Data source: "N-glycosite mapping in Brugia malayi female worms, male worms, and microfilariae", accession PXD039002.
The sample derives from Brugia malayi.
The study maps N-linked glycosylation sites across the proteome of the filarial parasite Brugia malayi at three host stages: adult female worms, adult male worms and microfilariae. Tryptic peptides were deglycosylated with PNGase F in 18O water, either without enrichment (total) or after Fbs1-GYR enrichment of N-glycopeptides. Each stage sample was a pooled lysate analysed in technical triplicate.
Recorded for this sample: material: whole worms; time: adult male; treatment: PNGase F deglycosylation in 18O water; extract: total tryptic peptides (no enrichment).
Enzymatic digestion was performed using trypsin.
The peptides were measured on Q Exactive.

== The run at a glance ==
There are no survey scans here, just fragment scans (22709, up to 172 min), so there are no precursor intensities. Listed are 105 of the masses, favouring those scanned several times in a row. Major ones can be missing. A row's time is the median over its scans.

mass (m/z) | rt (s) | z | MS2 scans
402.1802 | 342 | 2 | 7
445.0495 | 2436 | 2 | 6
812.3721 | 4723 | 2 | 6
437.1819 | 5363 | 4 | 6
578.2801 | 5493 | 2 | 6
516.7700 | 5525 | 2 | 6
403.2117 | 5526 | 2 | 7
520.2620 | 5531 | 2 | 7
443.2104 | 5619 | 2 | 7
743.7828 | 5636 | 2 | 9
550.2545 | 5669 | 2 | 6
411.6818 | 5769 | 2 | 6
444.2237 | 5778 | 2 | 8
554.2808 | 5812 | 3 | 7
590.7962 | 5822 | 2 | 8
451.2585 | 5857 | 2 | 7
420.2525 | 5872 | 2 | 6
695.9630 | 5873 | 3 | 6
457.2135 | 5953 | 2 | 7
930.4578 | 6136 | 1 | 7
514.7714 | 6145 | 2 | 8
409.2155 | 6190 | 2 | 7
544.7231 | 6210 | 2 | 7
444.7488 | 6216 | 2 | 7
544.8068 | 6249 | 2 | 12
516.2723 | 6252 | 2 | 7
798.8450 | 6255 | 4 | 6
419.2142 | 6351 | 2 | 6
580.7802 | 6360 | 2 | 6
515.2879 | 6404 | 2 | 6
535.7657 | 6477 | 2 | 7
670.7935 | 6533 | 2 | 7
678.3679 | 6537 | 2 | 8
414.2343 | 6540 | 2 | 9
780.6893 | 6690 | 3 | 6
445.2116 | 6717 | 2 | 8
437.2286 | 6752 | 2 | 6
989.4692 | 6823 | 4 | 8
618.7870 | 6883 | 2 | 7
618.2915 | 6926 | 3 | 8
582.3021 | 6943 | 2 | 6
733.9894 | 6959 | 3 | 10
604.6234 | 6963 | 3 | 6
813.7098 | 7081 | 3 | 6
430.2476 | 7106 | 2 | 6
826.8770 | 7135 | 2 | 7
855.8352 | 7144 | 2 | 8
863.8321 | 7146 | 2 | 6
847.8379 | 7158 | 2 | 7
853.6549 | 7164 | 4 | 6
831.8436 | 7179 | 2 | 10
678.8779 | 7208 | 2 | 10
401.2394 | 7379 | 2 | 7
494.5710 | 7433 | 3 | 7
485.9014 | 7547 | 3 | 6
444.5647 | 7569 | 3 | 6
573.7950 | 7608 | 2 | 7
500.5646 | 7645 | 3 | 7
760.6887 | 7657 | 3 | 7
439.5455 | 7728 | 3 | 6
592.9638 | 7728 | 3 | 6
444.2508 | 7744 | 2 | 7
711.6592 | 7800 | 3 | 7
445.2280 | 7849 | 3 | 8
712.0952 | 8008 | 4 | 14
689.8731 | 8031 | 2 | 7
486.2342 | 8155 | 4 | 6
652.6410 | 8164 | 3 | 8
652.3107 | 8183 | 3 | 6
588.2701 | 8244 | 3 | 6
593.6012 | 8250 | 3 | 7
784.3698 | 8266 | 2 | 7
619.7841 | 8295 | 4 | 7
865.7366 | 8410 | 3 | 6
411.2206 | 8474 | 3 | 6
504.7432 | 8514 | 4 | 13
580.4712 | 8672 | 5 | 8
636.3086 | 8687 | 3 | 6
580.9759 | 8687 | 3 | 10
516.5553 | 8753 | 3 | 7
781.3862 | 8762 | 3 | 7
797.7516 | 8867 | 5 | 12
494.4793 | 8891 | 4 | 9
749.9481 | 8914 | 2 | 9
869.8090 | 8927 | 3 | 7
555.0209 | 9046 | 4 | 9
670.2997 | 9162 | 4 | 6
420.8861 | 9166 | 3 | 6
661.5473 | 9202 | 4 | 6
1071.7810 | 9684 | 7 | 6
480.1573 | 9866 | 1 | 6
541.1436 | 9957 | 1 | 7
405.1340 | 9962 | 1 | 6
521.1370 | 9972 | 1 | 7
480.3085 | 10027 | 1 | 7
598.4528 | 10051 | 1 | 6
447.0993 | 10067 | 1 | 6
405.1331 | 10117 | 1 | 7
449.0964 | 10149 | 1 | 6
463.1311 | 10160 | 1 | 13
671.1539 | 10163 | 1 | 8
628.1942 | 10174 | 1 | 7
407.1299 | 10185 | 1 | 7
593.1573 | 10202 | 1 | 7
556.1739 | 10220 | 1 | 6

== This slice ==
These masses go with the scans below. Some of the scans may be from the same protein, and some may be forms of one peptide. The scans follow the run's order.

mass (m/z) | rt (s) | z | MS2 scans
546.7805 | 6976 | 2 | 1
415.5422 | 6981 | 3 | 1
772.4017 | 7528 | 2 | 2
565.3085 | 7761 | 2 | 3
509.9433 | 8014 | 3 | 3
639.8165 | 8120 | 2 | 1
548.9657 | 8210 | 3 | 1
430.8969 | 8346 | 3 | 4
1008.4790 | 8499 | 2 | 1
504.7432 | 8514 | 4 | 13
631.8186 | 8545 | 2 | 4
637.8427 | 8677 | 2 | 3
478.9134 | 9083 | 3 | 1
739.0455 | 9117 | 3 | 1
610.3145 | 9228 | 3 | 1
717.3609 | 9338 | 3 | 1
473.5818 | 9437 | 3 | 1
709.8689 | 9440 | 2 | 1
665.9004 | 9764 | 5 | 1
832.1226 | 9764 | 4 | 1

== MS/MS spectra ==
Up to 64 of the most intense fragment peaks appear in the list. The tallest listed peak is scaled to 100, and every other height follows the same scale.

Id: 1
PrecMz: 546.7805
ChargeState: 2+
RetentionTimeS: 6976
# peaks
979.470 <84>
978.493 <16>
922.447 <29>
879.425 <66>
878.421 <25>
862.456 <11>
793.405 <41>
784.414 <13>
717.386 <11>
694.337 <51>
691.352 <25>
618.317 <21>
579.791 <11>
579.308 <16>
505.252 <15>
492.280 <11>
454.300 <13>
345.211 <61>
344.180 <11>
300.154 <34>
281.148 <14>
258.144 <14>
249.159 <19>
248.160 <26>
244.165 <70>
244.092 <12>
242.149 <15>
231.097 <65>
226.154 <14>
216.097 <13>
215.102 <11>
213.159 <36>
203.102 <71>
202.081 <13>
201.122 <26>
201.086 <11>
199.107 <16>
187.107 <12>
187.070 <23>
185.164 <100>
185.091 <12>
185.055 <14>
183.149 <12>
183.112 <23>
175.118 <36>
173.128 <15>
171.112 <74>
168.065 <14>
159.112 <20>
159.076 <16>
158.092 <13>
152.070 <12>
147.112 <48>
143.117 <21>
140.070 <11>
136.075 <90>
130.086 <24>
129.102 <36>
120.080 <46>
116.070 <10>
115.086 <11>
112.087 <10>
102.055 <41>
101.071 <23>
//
Interpreted peaks: y1 at 147.112, y2 at 248.160, y3 at 345.211, y4 at 492.280, y5 at 579.308, y6 at 694.337, y7 at 793.405, y8 at 922.447, y9 at 979.470, b2 at 171.112, b3 at 300.154, y1-H2O at 129.102, y1-NH3 at 130.086, a2 at 143.117, immonium E at 102.055, immonium F at 120.080
Suggested sequence: LGEVDSFPTK (prob. 0.99)
Source protein: hexokinase (Bm7152, A0A1I9G0N7)

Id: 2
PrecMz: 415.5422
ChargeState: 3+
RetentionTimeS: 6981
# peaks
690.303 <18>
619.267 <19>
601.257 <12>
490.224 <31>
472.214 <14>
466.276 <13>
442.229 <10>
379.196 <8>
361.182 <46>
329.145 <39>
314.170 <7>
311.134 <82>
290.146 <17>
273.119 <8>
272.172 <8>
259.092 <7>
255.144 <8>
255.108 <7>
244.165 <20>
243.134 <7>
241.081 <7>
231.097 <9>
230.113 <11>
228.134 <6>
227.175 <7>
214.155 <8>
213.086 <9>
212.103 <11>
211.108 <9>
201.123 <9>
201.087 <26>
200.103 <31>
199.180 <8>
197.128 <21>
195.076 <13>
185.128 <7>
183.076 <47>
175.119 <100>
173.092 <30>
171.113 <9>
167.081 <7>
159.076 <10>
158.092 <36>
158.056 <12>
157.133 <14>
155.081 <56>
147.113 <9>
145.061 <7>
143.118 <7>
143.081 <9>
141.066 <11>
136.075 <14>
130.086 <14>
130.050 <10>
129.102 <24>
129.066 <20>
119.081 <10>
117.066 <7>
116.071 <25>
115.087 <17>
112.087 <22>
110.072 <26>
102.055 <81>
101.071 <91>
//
Interpreted peaks: y1 at 175.119, y2 at 290.146, y3 at 361.182, y4 at 490.224, y5 at 619.267, y6 at 690.303, b2 at 201.087, b3 at 329.145, b4 at 442.229, y1-NH3 at 158.092, y2-NH3 at 273.119, y4-H2O at 472.214, y5-H2O at 601.257, b2-H2O at 183.076, b3-H2O at 311.134, a1 at 102.055, a2 at 173.092, int LA-CO at 157.133, int LA at 185.128, int LL-CO at 199.180, int AQ at 200.103, int LL at 227.175, int EE-CO at 231.097, int EE-H2O at 241.081, int EE at 259.092, int LAE at 314.170, immonium Q at 101.071, immonium R-NH3 at 112.087
Suggested sequence: EAQLLAEEADR (prob. 0.99)
Source protein: BMA-LEV-11, isoform e (Bma-lev-11, A0A0J9YBS9)

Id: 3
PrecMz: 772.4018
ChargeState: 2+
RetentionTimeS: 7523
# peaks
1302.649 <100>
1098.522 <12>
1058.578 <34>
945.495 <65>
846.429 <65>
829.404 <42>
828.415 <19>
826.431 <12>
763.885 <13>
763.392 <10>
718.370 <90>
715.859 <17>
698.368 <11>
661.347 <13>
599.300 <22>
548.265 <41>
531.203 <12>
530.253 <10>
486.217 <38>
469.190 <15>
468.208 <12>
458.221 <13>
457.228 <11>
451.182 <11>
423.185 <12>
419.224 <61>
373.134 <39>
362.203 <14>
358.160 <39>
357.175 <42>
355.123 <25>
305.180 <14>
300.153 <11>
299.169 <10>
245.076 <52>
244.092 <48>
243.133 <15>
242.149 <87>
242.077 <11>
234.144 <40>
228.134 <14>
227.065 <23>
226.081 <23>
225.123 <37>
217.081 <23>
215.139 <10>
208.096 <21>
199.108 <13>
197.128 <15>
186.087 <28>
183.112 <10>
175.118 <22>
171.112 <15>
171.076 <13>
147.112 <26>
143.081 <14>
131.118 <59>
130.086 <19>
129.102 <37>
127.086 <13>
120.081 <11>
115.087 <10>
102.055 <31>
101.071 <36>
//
Interpreted peaks: y1 at 147.112, y2 at 234.144, y3 at 305.180, y4 at 362.203, y5 at 419.224, y6 at 548.265, y7 at 661.347, y8 at 718.370, y9 at 846.429, y10 at 945.495, y11 at 1058.578, y13 at 1302.649, y14 2+ at 715.859, b2 at 242.149, b3 at 357.175, b4 at 486.217, b5 at 599.300, b6 at 698.368, b7 at 826.431, y1-H2O at 129.102, y1-NH3 at 130.086, y6-H2O at 530.253, y9-H2O at 828.415, y9-NH3 at 829.404, b2-NH3 at 225.123, b4-H2O at 468.208, b4-NH3 at 469.190, a4 at 458.221, parent-H2O 2+ at 763.392, parent-NH3 2+ at 763.885, int GL at 171.112, int QG at 186.087, int EL-CO at 215.139, int DE-CO at 217.081, int DE-H2O at 227.065, int VQ at 228.134, int EL at 243.133, int QD at 244.092, int DE at 245.076, int QGL at 299.169, int GLE at 300.153, int QDE-H2O at 355.123, int DEL at 358.160, int QDE at 373.134, int DELV at 457.228, immonium Q at 101.071, immonium E at 102.055
Suggested sequence: IQDELVQGLEGGASK (prob. 0.99)
Source protein: hexokinase (Bm7152, A0A1I9G0N7)

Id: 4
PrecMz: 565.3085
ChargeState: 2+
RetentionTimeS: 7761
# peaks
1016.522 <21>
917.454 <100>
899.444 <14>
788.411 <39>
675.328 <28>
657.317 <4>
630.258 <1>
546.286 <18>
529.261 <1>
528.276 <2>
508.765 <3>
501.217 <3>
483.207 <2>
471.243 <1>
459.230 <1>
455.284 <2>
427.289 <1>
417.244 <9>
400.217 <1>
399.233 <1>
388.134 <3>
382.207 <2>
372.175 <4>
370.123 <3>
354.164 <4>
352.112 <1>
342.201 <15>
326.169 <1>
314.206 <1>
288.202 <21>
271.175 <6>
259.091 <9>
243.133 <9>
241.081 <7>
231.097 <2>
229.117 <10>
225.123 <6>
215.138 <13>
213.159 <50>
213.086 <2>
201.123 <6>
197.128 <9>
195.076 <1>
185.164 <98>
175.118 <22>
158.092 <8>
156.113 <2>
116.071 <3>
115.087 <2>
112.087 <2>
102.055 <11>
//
Interpreted peaks: y1 at 175.118, y2 at 288.202, y3 at 417.244, y4 at 546.286, y5 at 675.328, y6 at 788.411, y7 at 917.454, y7 2+ at 459.230, y8 at 1016.522, y8 2+ at 508.765, b2 at 213.159, b3 at 342.201, b4 at 455.284, y1-NH3 at 158.092, y2-NH3 at 271.175, y3-H2O at 399.233, y3-NH3 at 400.217, y4-H2O at 528.276, y4-NH3 at 529.261, y5-H2O at 657.317, y7-H2O at 899.444, a2 at 185.164, a3 at 314.206, a4 at 427.289, int VE-CO at 201.123, int EL-CO at 215.138, int EL-H2O at 225.123, int VE at 229.117, int EE-CO at 231.097, int EE-H2O at 241.081, int EL at 243.133, int EE at 259.091, int ELE-H2O at 354.164, int EEE-H2O at 370.123, int ELE at 372.175, int EEE at 388.134, int VELE at 471.243, int ELEE at 501.217, immonium E at 102.055, immonium R-NH3 at 112.087
Suggested sequence: IVELEEELR (prob. 0.99)
Source protein: BMA-LEV-11, isoform e (Bma-lev-11, A0A0J9YBS9)

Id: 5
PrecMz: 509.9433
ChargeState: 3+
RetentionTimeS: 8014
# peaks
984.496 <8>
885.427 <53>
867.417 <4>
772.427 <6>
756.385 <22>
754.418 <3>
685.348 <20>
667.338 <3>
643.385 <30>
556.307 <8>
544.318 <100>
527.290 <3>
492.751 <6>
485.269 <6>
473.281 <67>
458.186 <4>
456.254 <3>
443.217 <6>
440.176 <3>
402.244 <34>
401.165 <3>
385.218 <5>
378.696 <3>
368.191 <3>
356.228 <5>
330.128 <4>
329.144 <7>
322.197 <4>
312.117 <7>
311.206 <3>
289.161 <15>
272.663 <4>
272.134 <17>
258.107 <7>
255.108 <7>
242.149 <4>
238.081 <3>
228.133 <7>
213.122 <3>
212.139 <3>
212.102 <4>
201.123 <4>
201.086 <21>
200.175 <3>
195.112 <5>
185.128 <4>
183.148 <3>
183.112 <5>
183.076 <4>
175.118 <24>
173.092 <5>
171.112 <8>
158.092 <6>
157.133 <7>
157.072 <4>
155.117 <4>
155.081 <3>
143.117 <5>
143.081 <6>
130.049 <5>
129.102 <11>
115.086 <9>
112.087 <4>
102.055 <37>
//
Interpreted peaks: y1 at 175.118, y2 at 289.161, y3 at 402.244, y4 at 473.281, y5 at 544.318, y5 2+ at 272.663, y6 at 643.385, y6 2+ at 322.197, y7 at 772.427, b4 at 485.269, b5 at 556.307, b6 at 685.348, b7 at 756.385, b8 at 885.427, b9 at 984.496, y1-NH3 at 158.092, y2-NH3 at 272.134, y3-NH3 at 385.218, y4-NH3 at 456.254, y5-NH3 at 527.290, y7-H2O at 754.418, b3-H2O at 356.228, b6-H2O at 667.338, b8-H2O at 867.417, int AA-CO at 115.086, int AA at 143.081, int VA-CO at 143.117, int Q[-17.0265]A-CO at 155.081, int AL-CO at 157.133, int VA at 171.112, int AE-CO at 173.092, int Q[-17.0265]A at 183.076, int AL at 185.128, int AE at 201.086, int LN at 228.133, int VAA at 242.149, int Q[-17.0265]AE at 312.117, int EAE at 330.128, int AEAE at 401.165, immonium E at 102.055, immonium R-NH3 at 112.087
Suggested sequence: ILFQ[-17.0265]AEAEVAALNR (prob. 0.70)
Source protein: BMA-LEV-11, isoform e (Bma-lev-11, A0A0J9YBS9), if the peptide is right

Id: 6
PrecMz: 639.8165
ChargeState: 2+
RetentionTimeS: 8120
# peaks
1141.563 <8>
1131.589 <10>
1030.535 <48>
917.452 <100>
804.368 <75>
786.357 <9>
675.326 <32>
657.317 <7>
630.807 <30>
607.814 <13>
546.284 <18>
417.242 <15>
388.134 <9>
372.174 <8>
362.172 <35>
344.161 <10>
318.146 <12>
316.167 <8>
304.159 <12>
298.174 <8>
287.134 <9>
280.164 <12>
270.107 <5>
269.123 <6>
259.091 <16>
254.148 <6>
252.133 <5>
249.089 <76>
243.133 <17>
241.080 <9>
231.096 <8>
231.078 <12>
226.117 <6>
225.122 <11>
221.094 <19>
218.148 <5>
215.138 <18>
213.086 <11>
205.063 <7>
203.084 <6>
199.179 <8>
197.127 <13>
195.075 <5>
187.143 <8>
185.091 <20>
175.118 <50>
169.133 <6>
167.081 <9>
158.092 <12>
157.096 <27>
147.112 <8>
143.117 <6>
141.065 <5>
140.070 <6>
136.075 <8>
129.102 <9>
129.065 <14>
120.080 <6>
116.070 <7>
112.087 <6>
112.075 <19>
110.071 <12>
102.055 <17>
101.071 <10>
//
Interpreted peaks: y1 at 175.118, y2 at 304.159, y3 at 417.242, y4 at 546.284, y5 at 675.326, y6 at 804.368, y7 at 917.452, y8 at 1030.535, y9 at 1131.589, b2 at 249.089, b3 at 362.172, y1-NH3 at 158.092, y2-NH3 at 287.134, y5-H2O at 657.317, y6-H2O at 786.357, b2-CH4SO at 185.091, b2-H2O at 231.078, b3-CH4SO at 298.174, b3-H2O at 344.161, a2 at 221.094, parent-CH4SO 2+ at 607.814, parent-H2O 2+ at 630.807, int TL-CO at 187.143, int TL-H2O at 197.127, int TL at 215.138, int LE-H2O at 225.122, int EE-CO at 231.096, int EE-H2O at 241.080, int LE at 243.133, int EE at 259.091, int LEE at 372.174, int EEE at 388.134, immonium E at 102.055, immonium R-NH3 at 112.087
Suggested sequence: M[+15.9949]TLLEEELER (prob. 0.99)
Source protein: BMA-LEV-11, isoform e (Bma-lev-11, A0A0J9YBS9)

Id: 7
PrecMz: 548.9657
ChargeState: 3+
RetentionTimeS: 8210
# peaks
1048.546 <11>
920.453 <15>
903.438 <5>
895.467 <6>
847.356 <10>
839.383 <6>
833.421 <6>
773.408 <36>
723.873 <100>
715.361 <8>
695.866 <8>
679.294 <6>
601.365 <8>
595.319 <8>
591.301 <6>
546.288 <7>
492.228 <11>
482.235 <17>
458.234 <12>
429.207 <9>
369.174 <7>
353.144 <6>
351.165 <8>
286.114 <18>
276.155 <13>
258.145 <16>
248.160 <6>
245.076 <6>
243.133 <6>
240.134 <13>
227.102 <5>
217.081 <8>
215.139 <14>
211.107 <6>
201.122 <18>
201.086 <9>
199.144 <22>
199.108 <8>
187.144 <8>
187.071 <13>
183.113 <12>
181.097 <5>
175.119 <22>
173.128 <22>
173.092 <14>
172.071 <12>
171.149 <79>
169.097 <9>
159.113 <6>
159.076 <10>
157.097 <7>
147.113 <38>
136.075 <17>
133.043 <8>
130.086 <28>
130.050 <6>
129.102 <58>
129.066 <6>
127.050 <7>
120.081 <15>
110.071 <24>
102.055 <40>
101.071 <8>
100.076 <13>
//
Interpreted peaks: y1 at 147.113, y2 at 276.155, y4 at 492.228, y5 at 591.301, y7 at 833.421, y8 at 920.453, y9 at 1048.546, y13 2+ at 723.873, y14 2+ at 773.408, b2 at 199.144, y1-H2O at 129.102, y1-NH3 at 130.086, y2-H2O at 258.145, y13-NH3 2+ at 715.361, a2 at 171.149, int VG at 157.097, int GN at 172.071, int SL-CO at 173.128, int SL-H2O at 183.113, int SL at 201.122, int LE-CO at 215.139, int SE at 217.081, int LE at 243.133, int GNN at 286.114, immonium E at 102.055
Suggested sequence: VVGNNLKSLEVSEEK (prob. 0.99)
Source protein: BMA-LEV-11, isoform e (Bma-lev-11, A0A0J9YBS9)

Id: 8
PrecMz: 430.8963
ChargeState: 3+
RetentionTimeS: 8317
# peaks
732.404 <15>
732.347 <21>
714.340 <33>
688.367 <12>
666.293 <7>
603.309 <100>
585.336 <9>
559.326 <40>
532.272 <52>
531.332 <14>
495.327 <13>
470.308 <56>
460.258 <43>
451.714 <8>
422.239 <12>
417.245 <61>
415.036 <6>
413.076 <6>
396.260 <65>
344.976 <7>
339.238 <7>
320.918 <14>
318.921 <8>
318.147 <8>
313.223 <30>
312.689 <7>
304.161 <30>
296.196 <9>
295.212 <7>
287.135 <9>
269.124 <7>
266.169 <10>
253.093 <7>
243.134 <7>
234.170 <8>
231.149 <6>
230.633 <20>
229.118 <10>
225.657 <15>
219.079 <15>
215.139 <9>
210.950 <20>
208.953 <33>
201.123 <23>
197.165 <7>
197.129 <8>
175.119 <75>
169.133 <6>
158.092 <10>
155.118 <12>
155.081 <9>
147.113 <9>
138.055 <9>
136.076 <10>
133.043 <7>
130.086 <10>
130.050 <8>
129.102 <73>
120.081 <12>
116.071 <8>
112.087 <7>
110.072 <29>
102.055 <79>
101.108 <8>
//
Interpreted peaks: y1 at 175.119, y2 at 304.161, y3 at 417.245, y4 at 532.272, y5 at 603.309, y6 at 732.347, b3 at 313.223, b4 at 460.258, b4 2+ at 230.633, b5 at 559.326, b6 at 688.367, y1-NH3 at 158.092, y2-NH3 at 287.135, y6-H2O at 714.340, b3-H2O at 295.212, b3-NH3 at 296.196, b4-CH4SO at 396.260, b5-CH4SO at 495.327, a1 at 101.108, a5 at 531.332, int VE-CO at 201.123, int LE-CO at 215.139, int AM[+15.9949] at 219.079, int VE at 229.118, int LE at 243.134, int AM[+15.9949]V at 318.147, immonium E at 102.055, immonium R-NH3 at 112.087
Suggested sequence: KLAM[+15.9949]VEADLER (prob. 0.99)
Source protein: BMA-LEV-11, isoform e (Bma-lev-11, A0A0J9YBS9)

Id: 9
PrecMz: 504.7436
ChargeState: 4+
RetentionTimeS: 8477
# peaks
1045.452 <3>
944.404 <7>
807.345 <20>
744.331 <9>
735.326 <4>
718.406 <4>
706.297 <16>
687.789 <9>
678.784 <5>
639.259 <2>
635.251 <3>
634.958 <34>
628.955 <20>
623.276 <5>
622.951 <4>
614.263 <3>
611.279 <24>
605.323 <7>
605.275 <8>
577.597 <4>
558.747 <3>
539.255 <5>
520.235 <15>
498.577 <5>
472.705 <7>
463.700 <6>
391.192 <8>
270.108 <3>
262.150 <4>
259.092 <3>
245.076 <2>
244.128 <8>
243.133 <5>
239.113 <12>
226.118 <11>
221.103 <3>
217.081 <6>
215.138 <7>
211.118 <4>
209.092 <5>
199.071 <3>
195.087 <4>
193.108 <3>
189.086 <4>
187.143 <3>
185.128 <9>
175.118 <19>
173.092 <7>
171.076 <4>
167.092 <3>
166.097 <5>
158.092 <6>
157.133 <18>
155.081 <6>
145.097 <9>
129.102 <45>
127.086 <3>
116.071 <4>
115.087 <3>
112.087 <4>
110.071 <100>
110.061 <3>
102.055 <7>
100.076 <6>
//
Interpreted peaks: y1 at 175.118, y3 at 391.192, y4 at 520.235, y6 at 706.297, y7 at 807.345, y8 at 944.404, y8 2+ at 472.705, y9 at 1045.452, y10 2+ at 558.747, y12 2+ at 687.789, y13 2+ at 744.331, y14 3+ at 539.255, y15 3+ at 577.597, y16 3+ at 611.279, y17 3+ at 634.958, b2 at 185.128, y1-NH3 at 158.092, y8-H2O 2+ at 463.700, y11-H2O 2+ at 614.263, y12-H2O 2+ at 678.784, y13-H2O 2+ at 735.326, a2 at 157.133, int AT-CO at 145.097, int AT-H2O at 155.081, int AT at 173.092, int TD-CO at 189.086, int TD-H2O at 199.071, int TH-CO at 211.118, int LE-CO at 215.138, int TD at 217.081, int TH-H2O at 221.103, int TH at 239.113, int LE at 243.133, int DK at 244.128, int DE at 245.076, int EE at 259.092, immonium E at 102.055, immonium H at 110.071, immonium R-NH3 at 112.087
Suggested sequence: IATDKLEEATHTADESER (prob. 0.99)
Source protein: BMA-LEV-11, isoform e (Bma-lev-11, A0A0J9YBS9)

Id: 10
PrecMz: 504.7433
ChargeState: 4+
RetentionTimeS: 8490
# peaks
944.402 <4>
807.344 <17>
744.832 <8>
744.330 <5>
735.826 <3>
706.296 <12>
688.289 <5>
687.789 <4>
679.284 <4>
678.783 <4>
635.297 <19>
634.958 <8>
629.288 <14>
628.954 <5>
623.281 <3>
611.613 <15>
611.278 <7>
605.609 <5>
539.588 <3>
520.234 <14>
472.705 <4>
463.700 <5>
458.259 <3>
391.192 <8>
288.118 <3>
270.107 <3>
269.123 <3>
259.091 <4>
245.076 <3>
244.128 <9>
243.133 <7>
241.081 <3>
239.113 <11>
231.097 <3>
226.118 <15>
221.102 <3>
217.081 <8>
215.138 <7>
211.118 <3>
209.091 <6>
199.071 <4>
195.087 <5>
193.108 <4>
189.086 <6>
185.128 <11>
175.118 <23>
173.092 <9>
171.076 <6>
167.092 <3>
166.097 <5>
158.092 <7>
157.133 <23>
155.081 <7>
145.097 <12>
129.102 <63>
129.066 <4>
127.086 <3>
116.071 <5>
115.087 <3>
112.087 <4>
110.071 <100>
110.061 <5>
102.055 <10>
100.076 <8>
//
The same precursor as scan 9 and at about the same time. Recurring here: that scan's y6, y7, y8, y8 2+, y12 2+, y13 2+, y16 3+ and y17 3+.
Interpreted peaks: y1 at 175.118, y3 at 391.192, y4 at 520.234, y6 at 706.296, y7 at 807.344, y8 at 944.402, y8 2+ at 472.705, y12 2+ at 687.789, y13 2+ at 744.330, y16 3+ at 611.278, y17 3+ at 634.958, b2 at 185.128, y1-NH3 at 158.092, y6-H2O at 688.289, y8-H2O 2+ at 463.700, y12-H2O 2+ at 678.783, a2 at 157.133, int AT-CO at 145.097, int AT-H2O at 155.081, int AT at 173.092, int TD-CO at 189.086, int TD-H2O at 199.071, int TH-CO at 211.118, int LE-CO at 215.138, int TD at 217.081, int TH-H2O at 221.102, int EE-CO at 231.097, int TH at 239.113, int EE-H2O at 241.081, int LE at 243.133, int DK at 244.128, int DE at 245.076, int EE at 259.091, int ATD-H2O at 270.107, int ATD at 288.118, int TDKL at 458.259, immonium E at 102.055, immonium H at 110.071, immonium R-NH3 at 112.087, y12-H2O 2+ iso1 at 679.284, y13 2+ iso1 at 744.832
Suggested sequence: IATDKLEEATHTADESER (prob. 0.99)
Source protein: BMA-LEV-11, isoform e (Bma-lev-11, A0A0J9YBS9)

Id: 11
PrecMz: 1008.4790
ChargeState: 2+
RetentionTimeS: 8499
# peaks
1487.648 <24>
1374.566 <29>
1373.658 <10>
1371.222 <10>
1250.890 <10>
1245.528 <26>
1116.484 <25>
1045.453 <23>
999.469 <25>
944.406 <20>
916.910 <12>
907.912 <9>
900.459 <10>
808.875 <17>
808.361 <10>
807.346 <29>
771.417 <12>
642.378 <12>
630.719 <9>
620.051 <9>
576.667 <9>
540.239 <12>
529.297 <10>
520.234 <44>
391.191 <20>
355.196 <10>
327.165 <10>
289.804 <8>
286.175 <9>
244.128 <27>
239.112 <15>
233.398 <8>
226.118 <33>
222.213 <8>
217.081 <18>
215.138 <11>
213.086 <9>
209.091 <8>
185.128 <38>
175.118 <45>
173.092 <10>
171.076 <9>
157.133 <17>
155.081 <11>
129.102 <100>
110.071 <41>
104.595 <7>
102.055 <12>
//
Same neutral mass as scan 10, at another charge and at about the same time. Recurring here: scan 10's b2, y1, y3, y4, y7 and y8.
Interpreted peaks: y1 at 175.118, y3 at 391.191, y4 at 520.234, y7 at 807.346, y8 at 944.406, y9 at 1045.453, y10 at 1116.484, y11 at 1245.528, y12 at 1374.566, y13 at 1487.648, b2 at 185.128, b3 at 286.175, b5 at 529.297, b6 at 642.378, b7 at 771.417, b8 at 900.459, y16-NH3 2+ at 907.912, a2 at 157.133, parent-H2O 2+ at 999.469, int AT-H2O at 155.081, int AT at 173.092, int TD at 217.081, int TH at 239.112, int DK at 244.128, immonium E at 102.055, immonium H at 110.071
Suggested sequence: IATDKLEEATHTADESER (prob. 0.99)
Source protein: BMA-LEV-11, isoform e (Bma-lev-11, A0A0J9YBS9)

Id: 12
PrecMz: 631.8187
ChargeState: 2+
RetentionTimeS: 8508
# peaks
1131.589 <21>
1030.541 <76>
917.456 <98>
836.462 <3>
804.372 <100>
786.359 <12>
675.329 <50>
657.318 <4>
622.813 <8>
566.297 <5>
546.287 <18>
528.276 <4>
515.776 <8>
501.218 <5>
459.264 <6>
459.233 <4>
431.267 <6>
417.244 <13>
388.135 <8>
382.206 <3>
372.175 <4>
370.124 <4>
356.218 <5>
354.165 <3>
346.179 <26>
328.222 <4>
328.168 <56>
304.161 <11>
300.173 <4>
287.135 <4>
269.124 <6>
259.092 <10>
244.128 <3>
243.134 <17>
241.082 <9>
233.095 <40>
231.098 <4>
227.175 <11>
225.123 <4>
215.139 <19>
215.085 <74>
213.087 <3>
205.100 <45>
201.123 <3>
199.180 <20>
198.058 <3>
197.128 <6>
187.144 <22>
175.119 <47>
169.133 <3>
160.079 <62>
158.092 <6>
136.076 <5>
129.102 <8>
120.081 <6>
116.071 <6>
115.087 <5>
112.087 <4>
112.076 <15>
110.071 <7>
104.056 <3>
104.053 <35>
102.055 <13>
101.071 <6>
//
Relative to scan 6, this peptide measures about 16.00 Da lighter. The peaks in common include scan 6's y2, y3, y4, y5, y6, y7, y8 and y9. Shifted by that mass: scan 6's b2 to 233.095, b3 to 346.179.
Interpreted peaks: y1 at 175.119, y2 at 304.161, y3 at 417.244, y4 at 546.287, y5 at 675.329, y6 at 804.372, y7 at 917.456, y7 2+ at 459.233, y8 at 1030.541, y8 2+ at 515.776, y9 at 1131.589, y9 2+ at 566.297, b2 at 233.095, b3 at 346.179, b4 at 459.264, y1-NH3 at 158.092, y2-NH3 at 287.135, y4-H2O at 528.276, y5-H2O at 657.318, y6-H2O at 786.359, b2-H2O at 215.085, b3-H2O at 328.168, a2 at 205.100, a4 at 431.267, parent-H2O 2+ at 622.813, int TL-CO at 187.144, int TL-H2O at 197.128, int LL-CO at 199.180, int TL at 215.139, int LE-H2O at 225.123, int LL at 227.175, int EE-CO at 231.098, int EE-H2O at 241.082, int LE at 243.134, int EE at 259.092, int TLL at 328.222, int LEE-H2O at 354.165, int LLE at 356.218, int EEE-H2O at 370.124, int LEE at 372.175, int EEE at 388.135, int LEEE at 501.218, immonium E at 102.055, immonium M at 104.053, immonium R-NH3 at 112.087
Suggested sequence: MTLLEEELER (prob. 0.99)
Source protein: BMA-LEV-11, isoform e (Bma-lev-11, A0A0J9YBS9)

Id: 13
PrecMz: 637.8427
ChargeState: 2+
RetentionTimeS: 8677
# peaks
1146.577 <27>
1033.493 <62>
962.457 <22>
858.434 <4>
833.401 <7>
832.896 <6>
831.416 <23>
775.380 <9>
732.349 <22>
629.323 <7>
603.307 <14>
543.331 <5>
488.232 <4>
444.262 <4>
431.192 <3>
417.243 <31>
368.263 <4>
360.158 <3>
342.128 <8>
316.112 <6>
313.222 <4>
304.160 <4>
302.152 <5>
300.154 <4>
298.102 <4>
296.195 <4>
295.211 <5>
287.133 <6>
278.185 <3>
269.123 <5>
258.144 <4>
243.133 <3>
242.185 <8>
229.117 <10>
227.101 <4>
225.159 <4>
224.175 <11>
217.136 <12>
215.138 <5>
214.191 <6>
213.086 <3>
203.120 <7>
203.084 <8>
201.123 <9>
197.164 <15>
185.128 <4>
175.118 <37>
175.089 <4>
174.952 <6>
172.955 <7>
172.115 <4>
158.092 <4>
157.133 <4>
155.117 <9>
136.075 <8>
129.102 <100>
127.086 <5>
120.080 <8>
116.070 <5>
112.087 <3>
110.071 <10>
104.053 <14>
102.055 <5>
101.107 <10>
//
Compared with scan 8, this peptide measures about 16.00 Da lighter. The peaks in common include that scan's b3, y1, y2, y3, y5 and y6. Shifted by that mass: scan 8's b4 to 444.262, b5 to 543.331.
Interpreted peaks: y1 at 175.118, y2 at 304.160, y3 at 417.243, y5 at 603.307, y6 at 732.349, y7 at 831.416, y8 at 962.457, y9 at 1033.493, y10 at 1146.577, b2 at 242.185, b3 at 313.222, b4 at 444.262, b5 at 543.331, b8 at 858.434, y1-NH3 at 158.092, y2-NH3 at 287.133, b2-H2O at 224.175, b2-NH3 at 225.159, b3-H2O at 295.211, b3-NH3 at 296.195, a1 at 101.107, a2 at 214.191, parent-NH3 2+ at 629.323, int LA-CO at 157.133, int AM-CO at 175.089, int LA at 185.128, int VE-CO at 201.123, int AM at 203.084, int LE-CO at 215.138, int VE at 229.117, int LE at 243.133, int EAD-H2O at 298.102, int VEA at 300.154, int AMV at 302.152, int EAD at 316.112, int MVE at 360.158, int AMVE at 431.192, immonium E at 102.055, immonium M at 104.053, immonium R-NH3 at 112.087
Suggested sequence: KLAMVEADLER (prob. 0.99)
Source protein: BMA-LEV-11, isoform e (Bma-lev-11, A0A0J9YBS9)

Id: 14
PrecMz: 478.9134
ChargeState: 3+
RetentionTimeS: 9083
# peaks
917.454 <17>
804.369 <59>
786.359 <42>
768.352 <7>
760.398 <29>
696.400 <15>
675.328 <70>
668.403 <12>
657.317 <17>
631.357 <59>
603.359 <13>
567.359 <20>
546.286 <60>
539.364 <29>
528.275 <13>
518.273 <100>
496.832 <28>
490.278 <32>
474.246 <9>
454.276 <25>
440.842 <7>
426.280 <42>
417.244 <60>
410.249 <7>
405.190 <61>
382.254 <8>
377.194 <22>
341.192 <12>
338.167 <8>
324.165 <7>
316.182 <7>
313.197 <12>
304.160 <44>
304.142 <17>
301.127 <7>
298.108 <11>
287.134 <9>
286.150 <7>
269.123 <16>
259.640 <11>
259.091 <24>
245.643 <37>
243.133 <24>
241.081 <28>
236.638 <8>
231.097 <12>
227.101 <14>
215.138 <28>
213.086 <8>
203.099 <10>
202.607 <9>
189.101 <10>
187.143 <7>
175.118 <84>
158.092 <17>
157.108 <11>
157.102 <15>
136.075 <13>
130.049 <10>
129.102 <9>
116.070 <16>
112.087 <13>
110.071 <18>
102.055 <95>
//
Relative to scan 6, this peptide measures about 156.10 Da heavier. Recurring here: that scan's y1, y2, y3, y4, y5, y6 and y7. Moved by the same mass: that scan's b2 to 405.190 (b3 here), b3 to 518.273 (b4 here).
Interpreted peaks: y1 at 175.118, y2 at 304.160, y3 at 417.244, y4 at 546.286, y5 at 675.328, y5 2+ at 338.167, y6 at 804.369, y7 at 917.454, b2 at 304.142, b3 at 405.190, b3 2+ at 203.099, b4 at 518.273, b4 2+ at 259.640, b5 at 631.357, b5 2+ at 316.182, b6 at 760.398, y1-H2O at 157.108, y1-NH3 at 158.092, y2-H2O at 286.150, y2-NH3 at 287.134, y4-H2O at 528.275, y5-H2O at 657.317, y6-H2O at 786.359, b3-CH4SO at 341.192, b4-CH4SO at 454.276, b5-CH4SO at 567.359, b6-CH4SO at 696.400, a3 at 377.194, a4 at 490.278, a5 at 603.359, int TL-CO at 187.143, int TL at 215.138, int EE-CO at 231.097, int EE-H2O at 241.081, int LE at 243.133, int EE at 259.091, immonium E at 102.055, immonium R-NH3 at 112.087
Suggested sequence: RM[+15.9949]TLLEEELER (prob. 0.99)
Source protein: BMA-LEV-11, isoform e (Bma-lev-11, A0A0J9YBS9)

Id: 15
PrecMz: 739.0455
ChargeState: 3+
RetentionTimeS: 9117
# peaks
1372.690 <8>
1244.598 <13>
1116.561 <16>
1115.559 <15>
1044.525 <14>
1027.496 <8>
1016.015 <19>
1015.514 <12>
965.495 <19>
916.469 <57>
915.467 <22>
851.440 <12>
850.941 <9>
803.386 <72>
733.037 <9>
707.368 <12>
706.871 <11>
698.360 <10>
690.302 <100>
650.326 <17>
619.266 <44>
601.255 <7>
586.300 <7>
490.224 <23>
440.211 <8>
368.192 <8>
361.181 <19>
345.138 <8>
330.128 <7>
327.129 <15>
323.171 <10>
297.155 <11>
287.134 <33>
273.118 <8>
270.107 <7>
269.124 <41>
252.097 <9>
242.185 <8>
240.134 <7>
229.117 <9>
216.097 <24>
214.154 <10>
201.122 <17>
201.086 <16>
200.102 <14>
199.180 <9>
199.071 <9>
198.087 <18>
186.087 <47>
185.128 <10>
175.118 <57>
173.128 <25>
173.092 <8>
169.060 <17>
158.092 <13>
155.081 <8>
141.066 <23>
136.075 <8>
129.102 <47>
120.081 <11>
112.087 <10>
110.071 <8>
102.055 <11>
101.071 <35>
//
Compared with scan 2, the neutral mass is about 970.51 Da heavier. Shared peaks include that scan's y1, y3, y4, y5 and y6.
Interpreted peaks: y1 at 175.118, y3 at 361.181, y4 at 490.224, y5 at 619.266, y6 at 690.302, y7 at 803.386, y8 at 916.469, y9 at 1044.525, y10 at 1115.559, y11 at 1244.598, y12 at 1372.690, y15 2+ at 850.941, y16 2+ at 915.467, y18 2+ at 1015.514, b2 at 186.087, b3 at 287.134, b11 2+ at 586.300, b12 2+ at 650.326, b13 2+ at 706.871, y2-NH3 at 273.118, y5-H2O at 601.255, y9-NH3 at 1027.496, b2-NH3 at 169.060, b3-H2O at 269.124, b3-NH3 at 270.107, b4-H2O at 368.192, b13-NH3 2+ at 698.360, a2 at 158.092, parent-H2O 3+ at 733.037, int EA-CO at 173.092, int TV-CO at 173.128, int LA at 185.128, int NT-H2O at 198.087, int AQ at 200.102, int EA at 201.086, int TV at 201.122, int NT at 216.097, int VE at 229.117, int LK at 242.185, int ESQ-H2O at 327.129, int AEE at 330.128, int ESQ at 345.138, immonium Q at 101.071, immonium E at 102.055, immonium R-NH3 at 112.087, b13 2+ iso1 at 707.368, y15 2+ iso1 at 851.440, y18 2+ iso1 at 1016.015, y10 iso1 at 1116.561
Suggested sequence: ANTVESQLKEAQLLAEEADR (prob. 0.99)
Source protein: a variant or close relative of BMA-LEV-11, isoform e (Bma-lev-11, A0A0J9YBS9)

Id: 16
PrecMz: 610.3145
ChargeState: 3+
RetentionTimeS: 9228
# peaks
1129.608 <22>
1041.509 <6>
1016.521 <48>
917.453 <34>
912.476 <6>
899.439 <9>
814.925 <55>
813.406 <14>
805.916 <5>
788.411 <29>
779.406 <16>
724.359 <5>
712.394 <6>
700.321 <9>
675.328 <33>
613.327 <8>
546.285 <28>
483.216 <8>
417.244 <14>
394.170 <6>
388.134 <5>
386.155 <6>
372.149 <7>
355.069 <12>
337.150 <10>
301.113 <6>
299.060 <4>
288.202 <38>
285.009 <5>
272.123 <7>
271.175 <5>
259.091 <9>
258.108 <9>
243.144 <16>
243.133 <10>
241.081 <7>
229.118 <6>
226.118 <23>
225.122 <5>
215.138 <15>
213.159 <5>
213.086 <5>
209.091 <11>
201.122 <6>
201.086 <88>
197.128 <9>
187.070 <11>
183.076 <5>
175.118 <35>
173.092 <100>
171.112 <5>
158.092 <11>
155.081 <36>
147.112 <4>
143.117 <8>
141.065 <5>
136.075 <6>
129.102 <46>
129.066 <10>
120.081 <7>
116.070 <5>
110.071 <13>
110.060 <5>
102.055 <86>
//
Relative to scan 4, the neutral mass is about 699.32 Da heavier. Recurring here: that scan's y1, y2, y3, y4, y5, y6, y7 and y8. Moved by the same mass: scan 4's b2 to 912.476 (b9 here), b3 to 1041.509 (b10 here).
Interpreted peaks: y1 at 175.118, y2 at 288.202, y3 at 417.244, y4 at 546.285, y5 at 675.328, y6 at 788.411, y7 at 917.453, y8 at 1016.521, y9 at 1129.608, y13 2+ at 779.406, y14 2+ at 814.925, b2 at 201.086, b3 at 272.123, b7 at 700.321, b8 at 813.406, b9 at 912.476, b10 at 1041.509, y1-NH3 at 158.092, y2-NH3 at 271.175, y7-H2O at 899.439, y14-H2O 2+ at 805.916, b2-H2O at 183.076, a2 at 173.092, int AG at 129.066, int GE at 187.070, int VE-CO at 201.122, int IV at 213.159, int EL-CO at 215.138, int EL-H2O at 225.122, int VE at 229.118, int EE-H2O at 241.081, int EL at 243.133, int NK at 243.144, int EAG at 258.108, int EE at 259.091, int GEN at 301.113, int AGEN at 372.149, int EEE at 388.134, immonium E at 102.055
Suggested sequence: AEAGENKIVELEEELR (prob. 0.99)
Source protein: BMA-LEV-11, isoform e (Bma-lev-11, A0A0J9YBS9)

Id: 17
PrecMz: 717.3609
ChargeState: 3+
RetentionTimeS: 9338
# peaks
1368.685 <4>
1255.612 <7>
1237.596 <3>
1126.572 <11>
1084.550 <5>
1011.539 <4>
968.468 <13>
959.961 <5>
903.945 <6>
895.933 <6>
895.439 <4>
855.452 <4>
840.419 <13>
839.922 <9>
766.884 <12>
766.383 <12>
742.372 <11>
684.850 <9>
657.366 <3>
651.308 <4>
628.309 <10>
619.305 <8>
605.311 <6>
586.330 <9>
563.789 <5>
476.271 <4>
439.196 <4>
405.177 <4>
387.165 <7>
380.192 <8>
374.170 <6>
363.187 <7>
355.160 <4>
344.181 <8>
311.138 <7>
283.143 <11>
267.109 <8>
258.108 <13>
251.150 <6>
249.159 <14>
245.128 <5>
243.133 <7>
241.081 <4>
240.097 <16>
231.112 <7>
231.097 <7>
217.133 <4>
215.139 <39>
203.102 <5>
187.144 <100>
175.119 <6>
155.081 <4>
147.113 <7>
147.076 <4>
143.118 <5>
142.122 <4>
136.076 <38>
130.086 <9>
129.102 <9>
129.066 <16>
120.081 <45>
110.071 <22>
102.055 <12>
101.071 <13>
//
Interpreted peaks: y1 at 147.113, y3 at 363.187, y4 at 476.271, y5 at 605.311, y6 at 742.372, y7 at 855.452, y9 at 1011.539, y10 at 1126.572, y10 2+ at 563.789, y11 at 1255.612, y11 2+ at 628.309, y12 at 1368.685, y12 2+ at 684.850, y13 2+ at 766.383, y14 2+ at 839.922, y15 2+ at 903.945, y16 2+ at 968.468, b2 at 215.139, b3 at 344.181, b5 at 619.305, y1-H2O at 129.102, y1-NH3 at 130.086, y11-H2O at 1237.596, y16-NH3 2+ at 959.961, a2 at 187.144, int EQ-H2O at 240.097, int LE at 243.133, int LH at 251.150, int EQ at 258.108, int HE at 267.109, int FY-CO at 283.143, int FY at 311.138, int LHE at 380.192, int EQF-H2O at 387.165, int EQF at 405.177, int QFY at 439.196, immonium Q at 101.071, immonium E at 102.055, immonium H at 110.071, immonium F at 120.081, immonium Y at 136.076, y13 2+ iso1 at 766.884, y14 2+ iso1 at 840.419
Suggested sequence: TLEQFYIEDGVLHEISEK (prob. 0.99)
Source protein: hexokinase (Bm7152, A0A1I9G0N7)

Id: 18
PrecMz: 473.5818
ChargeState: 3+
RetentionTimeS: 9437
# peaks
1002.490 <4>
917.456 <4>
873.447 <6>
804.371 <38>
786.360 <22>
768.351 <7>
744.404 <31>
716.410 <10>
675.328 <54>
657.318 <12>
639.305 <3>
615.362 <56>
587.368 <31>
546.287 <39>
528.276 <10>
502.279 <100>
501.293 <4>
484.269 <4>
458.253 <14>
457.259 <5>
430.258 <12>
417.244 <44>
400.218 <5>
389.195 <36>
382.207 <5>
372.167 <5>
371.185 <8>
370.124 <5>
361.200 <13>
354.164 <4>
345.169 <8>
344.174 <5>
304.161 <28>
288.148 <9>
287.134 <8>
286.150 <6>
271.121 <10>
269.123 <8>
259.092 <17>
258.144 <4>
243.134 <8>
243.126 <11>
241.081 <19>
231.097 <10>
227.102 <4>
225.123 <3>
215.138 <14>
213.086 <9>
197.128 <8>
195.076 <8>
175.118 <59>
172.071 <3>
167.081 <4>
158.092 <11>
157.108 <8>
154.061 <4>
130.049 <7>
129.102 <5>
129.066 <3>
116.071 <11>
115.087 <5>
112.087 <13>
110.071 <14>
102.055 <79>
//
Compared with scan 14, this peptide measures about 15.99 Da lighter. Shared peaks include that scan's y1, y2, y3, y4, y5, y6 and y7. Moved by the same mass: scan 14's b2 to 288.148, b3 to 389.195, b4 to 502.279, b5 to 615.362, b6 to 744.404.
Interpreted peaks: y1 at 175.118, y2 at 304.161, y3 at 417.244, y4 at 546.287, y5 at 675.328, y6 at 804.371, y7 at 917.456, b2 at 288.148, b3 at 389.195, b4 at 502.279, b5 at 615.362, b6 at 744.404, b7 at 873.447, b8 at 1002.490, y1-H2O at 157.108, y1-NH3 at 158.092, y2-H2O at 286.150, y2-NH3 at 287.134, y3-NH3 at 400.218, y4-H2O at 528.276, y5-H2O at 657.318, y6-H2O at 786.360, b2-NH3 at 271.121, b3-H2O at 371.185, b3-NH3 at 372.167, b4-H2O at 484.269, a3 at 361.200, a5 at 587.368, a6 at 716.410, int TL-H2O at 197.128, int TL at 215.138, int LE-H2O at 225.123, int EE-CO at 231.097, int EE-H2O at 241.081, int LE at 243.134, int EE at 259.092, immonium E at 102.055, immonium R-NH3 at 112.087
Suggested sequence: RMTLLEEELER (prob. 0.99)
Source protein: BMA-LEV-11, isoform e (Bma-lev-11, A0A0J9YBS9)

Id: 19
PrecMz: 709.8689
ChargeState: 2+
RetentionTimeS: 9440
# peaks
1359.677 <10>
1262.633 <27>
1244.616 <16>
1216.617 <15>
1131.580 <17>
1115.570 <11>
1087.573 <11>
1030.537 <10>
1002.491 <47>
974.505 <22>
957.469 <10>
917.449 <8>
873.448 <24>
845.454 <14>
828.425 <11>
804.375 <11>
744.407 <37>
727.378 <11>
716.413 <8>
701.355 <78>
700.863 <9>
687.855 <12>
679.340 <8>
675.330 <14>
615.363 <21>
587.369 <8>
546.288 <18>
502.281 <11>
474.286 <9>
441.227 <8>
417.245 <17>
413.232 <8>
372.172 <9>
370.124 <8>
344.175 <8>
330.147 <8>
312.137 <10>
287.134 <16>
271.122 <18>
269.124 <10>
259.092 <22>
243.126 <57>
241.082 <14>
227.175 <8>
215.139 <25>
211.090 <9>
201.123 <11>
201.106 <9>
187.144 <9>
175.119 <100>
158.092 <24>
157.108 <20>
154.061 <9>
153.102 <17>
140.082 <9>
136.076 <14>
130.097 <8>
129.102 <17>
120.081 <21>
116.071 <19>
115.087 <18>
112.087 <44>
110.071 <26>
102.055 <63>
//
Same neutral mass as scan 18, at another charge and at about the same time. Shared peaks include that scan's b7, b8, y1, y3, y4, y5, y6 and y7.
Interpreted peaks: y1 at 175.119, y3 at 417.245, y4 at 546.288, y5 at 675.330, y6 at 804.375, y7 at 917.449, y8 at 1030.537, y9 at 1131.580, y10 at 1262.633, b4 at 502.281, b5 at 615.363, b6 at 744.407, b7 at 873.448, b8 at 1002.491, b9 at 1115.570, b10 at 1244.616, y1-H2O at 157.108, y1-NH3 at 158.092, y2-NH3 at 287.134, b2-NH3 at 271.122, b3-NH3 at 372.172, b6-NH3 at 727.378, a4 at 474.286, a5 at 587.369, a6 at 716.413, a7 at 845.454, a9 at 1087.573, a10 at 1216.617, parent-H2O 2+ at 700.863, parent-NH3 2+ at 701.355, int TL-CO at 187.144, int TL at 215.139, int LL at 227.175, int EE-H2O at 241.082, int EE at 259.092, immonium E at 102.055, immonium R-NH3 at 112.087
Suggested sequence: RMTLLEEELER (prob. 0.99)
Source protein: BMA-LEV-11, isoform e (Bma-lev-11, A0A0J9YBS9)

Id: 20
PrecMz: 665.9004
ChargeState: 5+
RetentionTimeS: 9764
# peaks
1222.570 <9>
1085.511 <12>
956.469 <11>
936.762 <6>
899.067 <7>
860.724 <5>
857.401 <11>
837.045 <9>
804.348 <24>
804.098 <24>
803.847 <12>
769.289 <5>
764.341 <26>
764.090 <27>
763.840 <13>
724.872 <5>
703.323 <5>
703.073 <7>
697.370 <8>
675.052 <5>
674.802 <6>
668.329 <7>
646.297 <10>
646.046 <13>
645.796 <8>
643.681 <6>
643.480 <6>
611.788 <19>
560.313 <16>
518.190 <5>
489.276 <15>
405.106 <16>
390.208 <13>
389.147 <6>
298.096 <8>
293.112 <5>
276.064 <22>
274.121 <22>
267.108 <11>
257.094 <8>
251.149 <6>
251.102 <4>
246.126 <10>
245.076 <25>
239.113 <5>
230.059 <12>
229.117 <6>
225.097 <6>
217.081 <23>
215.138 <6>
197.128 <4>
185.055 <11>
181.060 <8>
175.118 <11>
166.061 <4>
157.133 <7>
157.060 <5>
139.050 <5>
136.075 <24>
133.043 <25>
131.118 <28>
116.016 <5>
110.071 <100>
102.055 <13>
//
Interpreted peaks: y1 at 175.118, y3 at 390.208, y4 at 489.276, y5 at 560.313, y6 at 697.370, y7 at 857.401, y8 at 956.469, y9 at 1085.511, y10 at 1222.570, y10 2+ at 611.788, y11 2+ at 668.329, y12 2+ at 724.872, y21 3+ at 837.045, y22 3+ at 860.724, y23 3+ at 899.067, y24 3+ at 936.762, b2 at 274.121, b3 at 389.147, b4 at 518.190, a2 at 246.126, int DE-CO at 217.081, int SH at 225.097, int LD at 229.117, int HE-CO at 239.113, int DE at 245.076, int IH at 251.149, int HE at 267.108, int C[+57.0215]D at 276.064, int YE at 293.112, int HC[+57.0215] at 298.096, int C[+57.0215]DE at 405.106, immonium E at 102.055, immonium H at 110.071, immonium C(cam) at 133.043, immonium Y at 136.075
Suggested sequence: IC[+57.0215]DELDAPSHC[+57.0215]TADYEIIHEVC[+57.0215]HAVSQR (prob. 0.99)
Source protein: hexokinase (Bm7152, A0A1I9G0N7)

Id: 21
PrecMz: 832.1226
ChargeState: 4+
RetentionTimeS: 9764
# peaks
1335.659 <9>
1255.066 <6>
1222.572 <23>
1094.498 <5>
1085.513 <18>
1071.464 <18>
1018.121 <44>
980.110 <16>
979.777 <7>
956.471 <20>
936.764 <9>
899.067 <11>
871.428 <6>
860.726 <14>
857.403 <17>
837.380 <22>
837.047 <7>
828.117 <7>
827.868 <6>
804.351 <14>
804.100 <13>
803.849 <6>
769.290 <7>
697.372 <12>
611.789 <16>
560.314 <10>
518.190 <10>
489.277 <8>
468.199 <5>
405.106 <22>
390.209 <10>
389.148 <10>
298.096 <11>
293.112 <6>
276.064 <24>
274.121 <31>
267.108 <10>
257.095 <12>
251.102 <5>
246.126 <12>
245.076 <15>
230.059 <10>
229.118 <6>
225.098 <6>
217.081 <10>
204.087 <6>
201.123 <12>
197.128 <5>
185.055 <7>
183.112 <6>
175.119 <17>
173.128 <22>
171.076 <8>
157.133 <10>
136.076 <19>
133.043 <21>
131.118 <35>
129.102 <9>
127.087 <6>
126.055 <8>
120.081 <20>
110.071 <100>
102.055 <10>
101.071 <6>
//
Same neutral mass as scan 20, at another charge and at about the same time. Recurring here: that scan's y8, y9, y10, y10 2+, y21 3+, y22 3+, y23 3+ and y24 3+.
Interpreted peaks: y1 at 175.119, y3 at 390.209, y4 at 489.277, y5 at 560.314, y6 at 697.372, y7 at 857.403, y8 at 956.471, y9 at 1085.513, y10 at 1222.572, y10 2+ at 611.789, y11 at 1335.659, y18 2+ at 1094.498, y21 2+ at 1255.066, y21 3+ at 837.047, y22 3+ at 860.726, y23 3+ at 899.067, y24 3+ at 936.764, y25 3+ at 979.777, y26 3+ at 1018.121, y27 3+ at 1071.464, y27 4+ at 803.849, b2 at 274.121, b3 at 389.148, b4 at 518.190, a2 at 246.126, parent-NH3 4+ at 827.868, int LD-CO at 201.123, int DE-CO at 217.081, int SH at 225.098, int LD at 229.118, int DE at 245.076, int HE at 267.108, int C[+57.0215]D at 276.064, int YE at 293.112, int HC[+57.0215] at 298.096, int C[+57.0215]DE at 405.106, int VC[+57.0215]HA at 468.199, immonium Q at 101.071, immonium E at 102.055, immonium H at 110.071, immonium C(cam) at 133.043, immonium Y at 136.076, y27 4+ iso1 at 804.100, y27 4+ iso2 at 804.351, parent-NH3 4+ iso1 at 828.117, y21 3+ iso1 at 837.380, y25 3+ iso1 at 980.110
Suggested sequence: IC[+57.0215]DELDAPSHC[+57.0215]TADYEIIHEVC[+57.0215]HAVSQR (prob. 0.99)
Source protein: hexokinase (Bm7152, A0A1I9G0N7)

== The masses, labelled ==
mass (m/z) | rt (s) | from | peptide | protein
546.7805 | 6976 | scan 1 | LGEVDSFPTK | hexokinase (A0A1I9G0N7)
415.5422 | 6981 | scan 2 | EAQLLAEEADR | Bma-lev-11
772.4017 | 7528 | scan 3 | IQDELVQGLEGGASK | hexokinase (A0A1I9G0N7)
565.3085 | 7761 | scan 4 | IVELEEELR | Bma-lev-11
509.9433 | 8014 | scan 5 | ILFQ[-17.0265]AEAEVAALNR (uncertain) | Bma-lev-11, if the peptide is right
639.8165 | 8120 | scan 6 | M[+15.9949]TLLEEELER | Bma-lev-11
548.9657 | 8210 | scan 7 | VVGNNLKSLEVSEEK | Bma-lev-11
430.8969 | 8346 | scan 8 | KLAM[+15.9949]VEADLER | Bma-lev-11
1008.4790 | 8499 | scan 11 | IATDKLEEATHTADESER | Bma-lev-11
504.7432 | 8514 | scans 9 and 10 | IATDKLEEATHTADESER | Bma-lev-11
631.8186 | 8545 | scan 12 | MTLLEEELER | Bma-lev-11
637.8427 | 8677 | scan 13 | KLAMVEADLER | Bma-lev-11
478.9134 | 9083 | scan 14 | RM[+15.9949]TLLEEELER | Bma-lev-11
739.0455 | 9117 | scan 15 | ANTVESQLKEAQLLAEEADR | a variant or close relative of Bma-lev-11
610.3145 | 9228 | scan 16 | AEAGENKIVELEEELR | Bma-lev-11
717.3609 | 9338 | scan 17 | TLEQFYIEDGVLHEISEK | hexokinase (A0A1I9G0N7)
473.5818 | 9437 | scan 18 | RMTLLEEELER | Bma-lev-11
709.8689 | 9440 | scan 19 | RMTLLEEELER | Bma-lev-11
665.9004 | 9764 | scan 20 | IC[+57.0215]DELDAPSHC[+57.0215]TADYEIIHEVC[+57.0215]HAVSQR | hexokinase (A0A1I9G0N7)
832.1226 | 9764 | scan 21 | IC[+57.0215]DELDAPSHC[+57.0215]TADYEIIHEVC[+57.0215]HAVSQR | hexokinase (A0A1I9G0N7)

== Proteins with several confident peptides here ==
- Scans 1, 3, 17, 20 and 21: 4 peptides of hexokinase (Bm7152, A0A1I9G0N7). These scans cover residues 58-90, 365-374 and 393-420 of its 1181 residues.
- Scans 2, 4, 6, 7, 8, 9, 10, 11, 12, 13, 14, 15, 16, 18 and 19: 9 peptides of BMA-LEV-11, isoform e (Bma-lev-11, A0A0J9YBS9) or of its close relatives. Scan 5 may belong here too.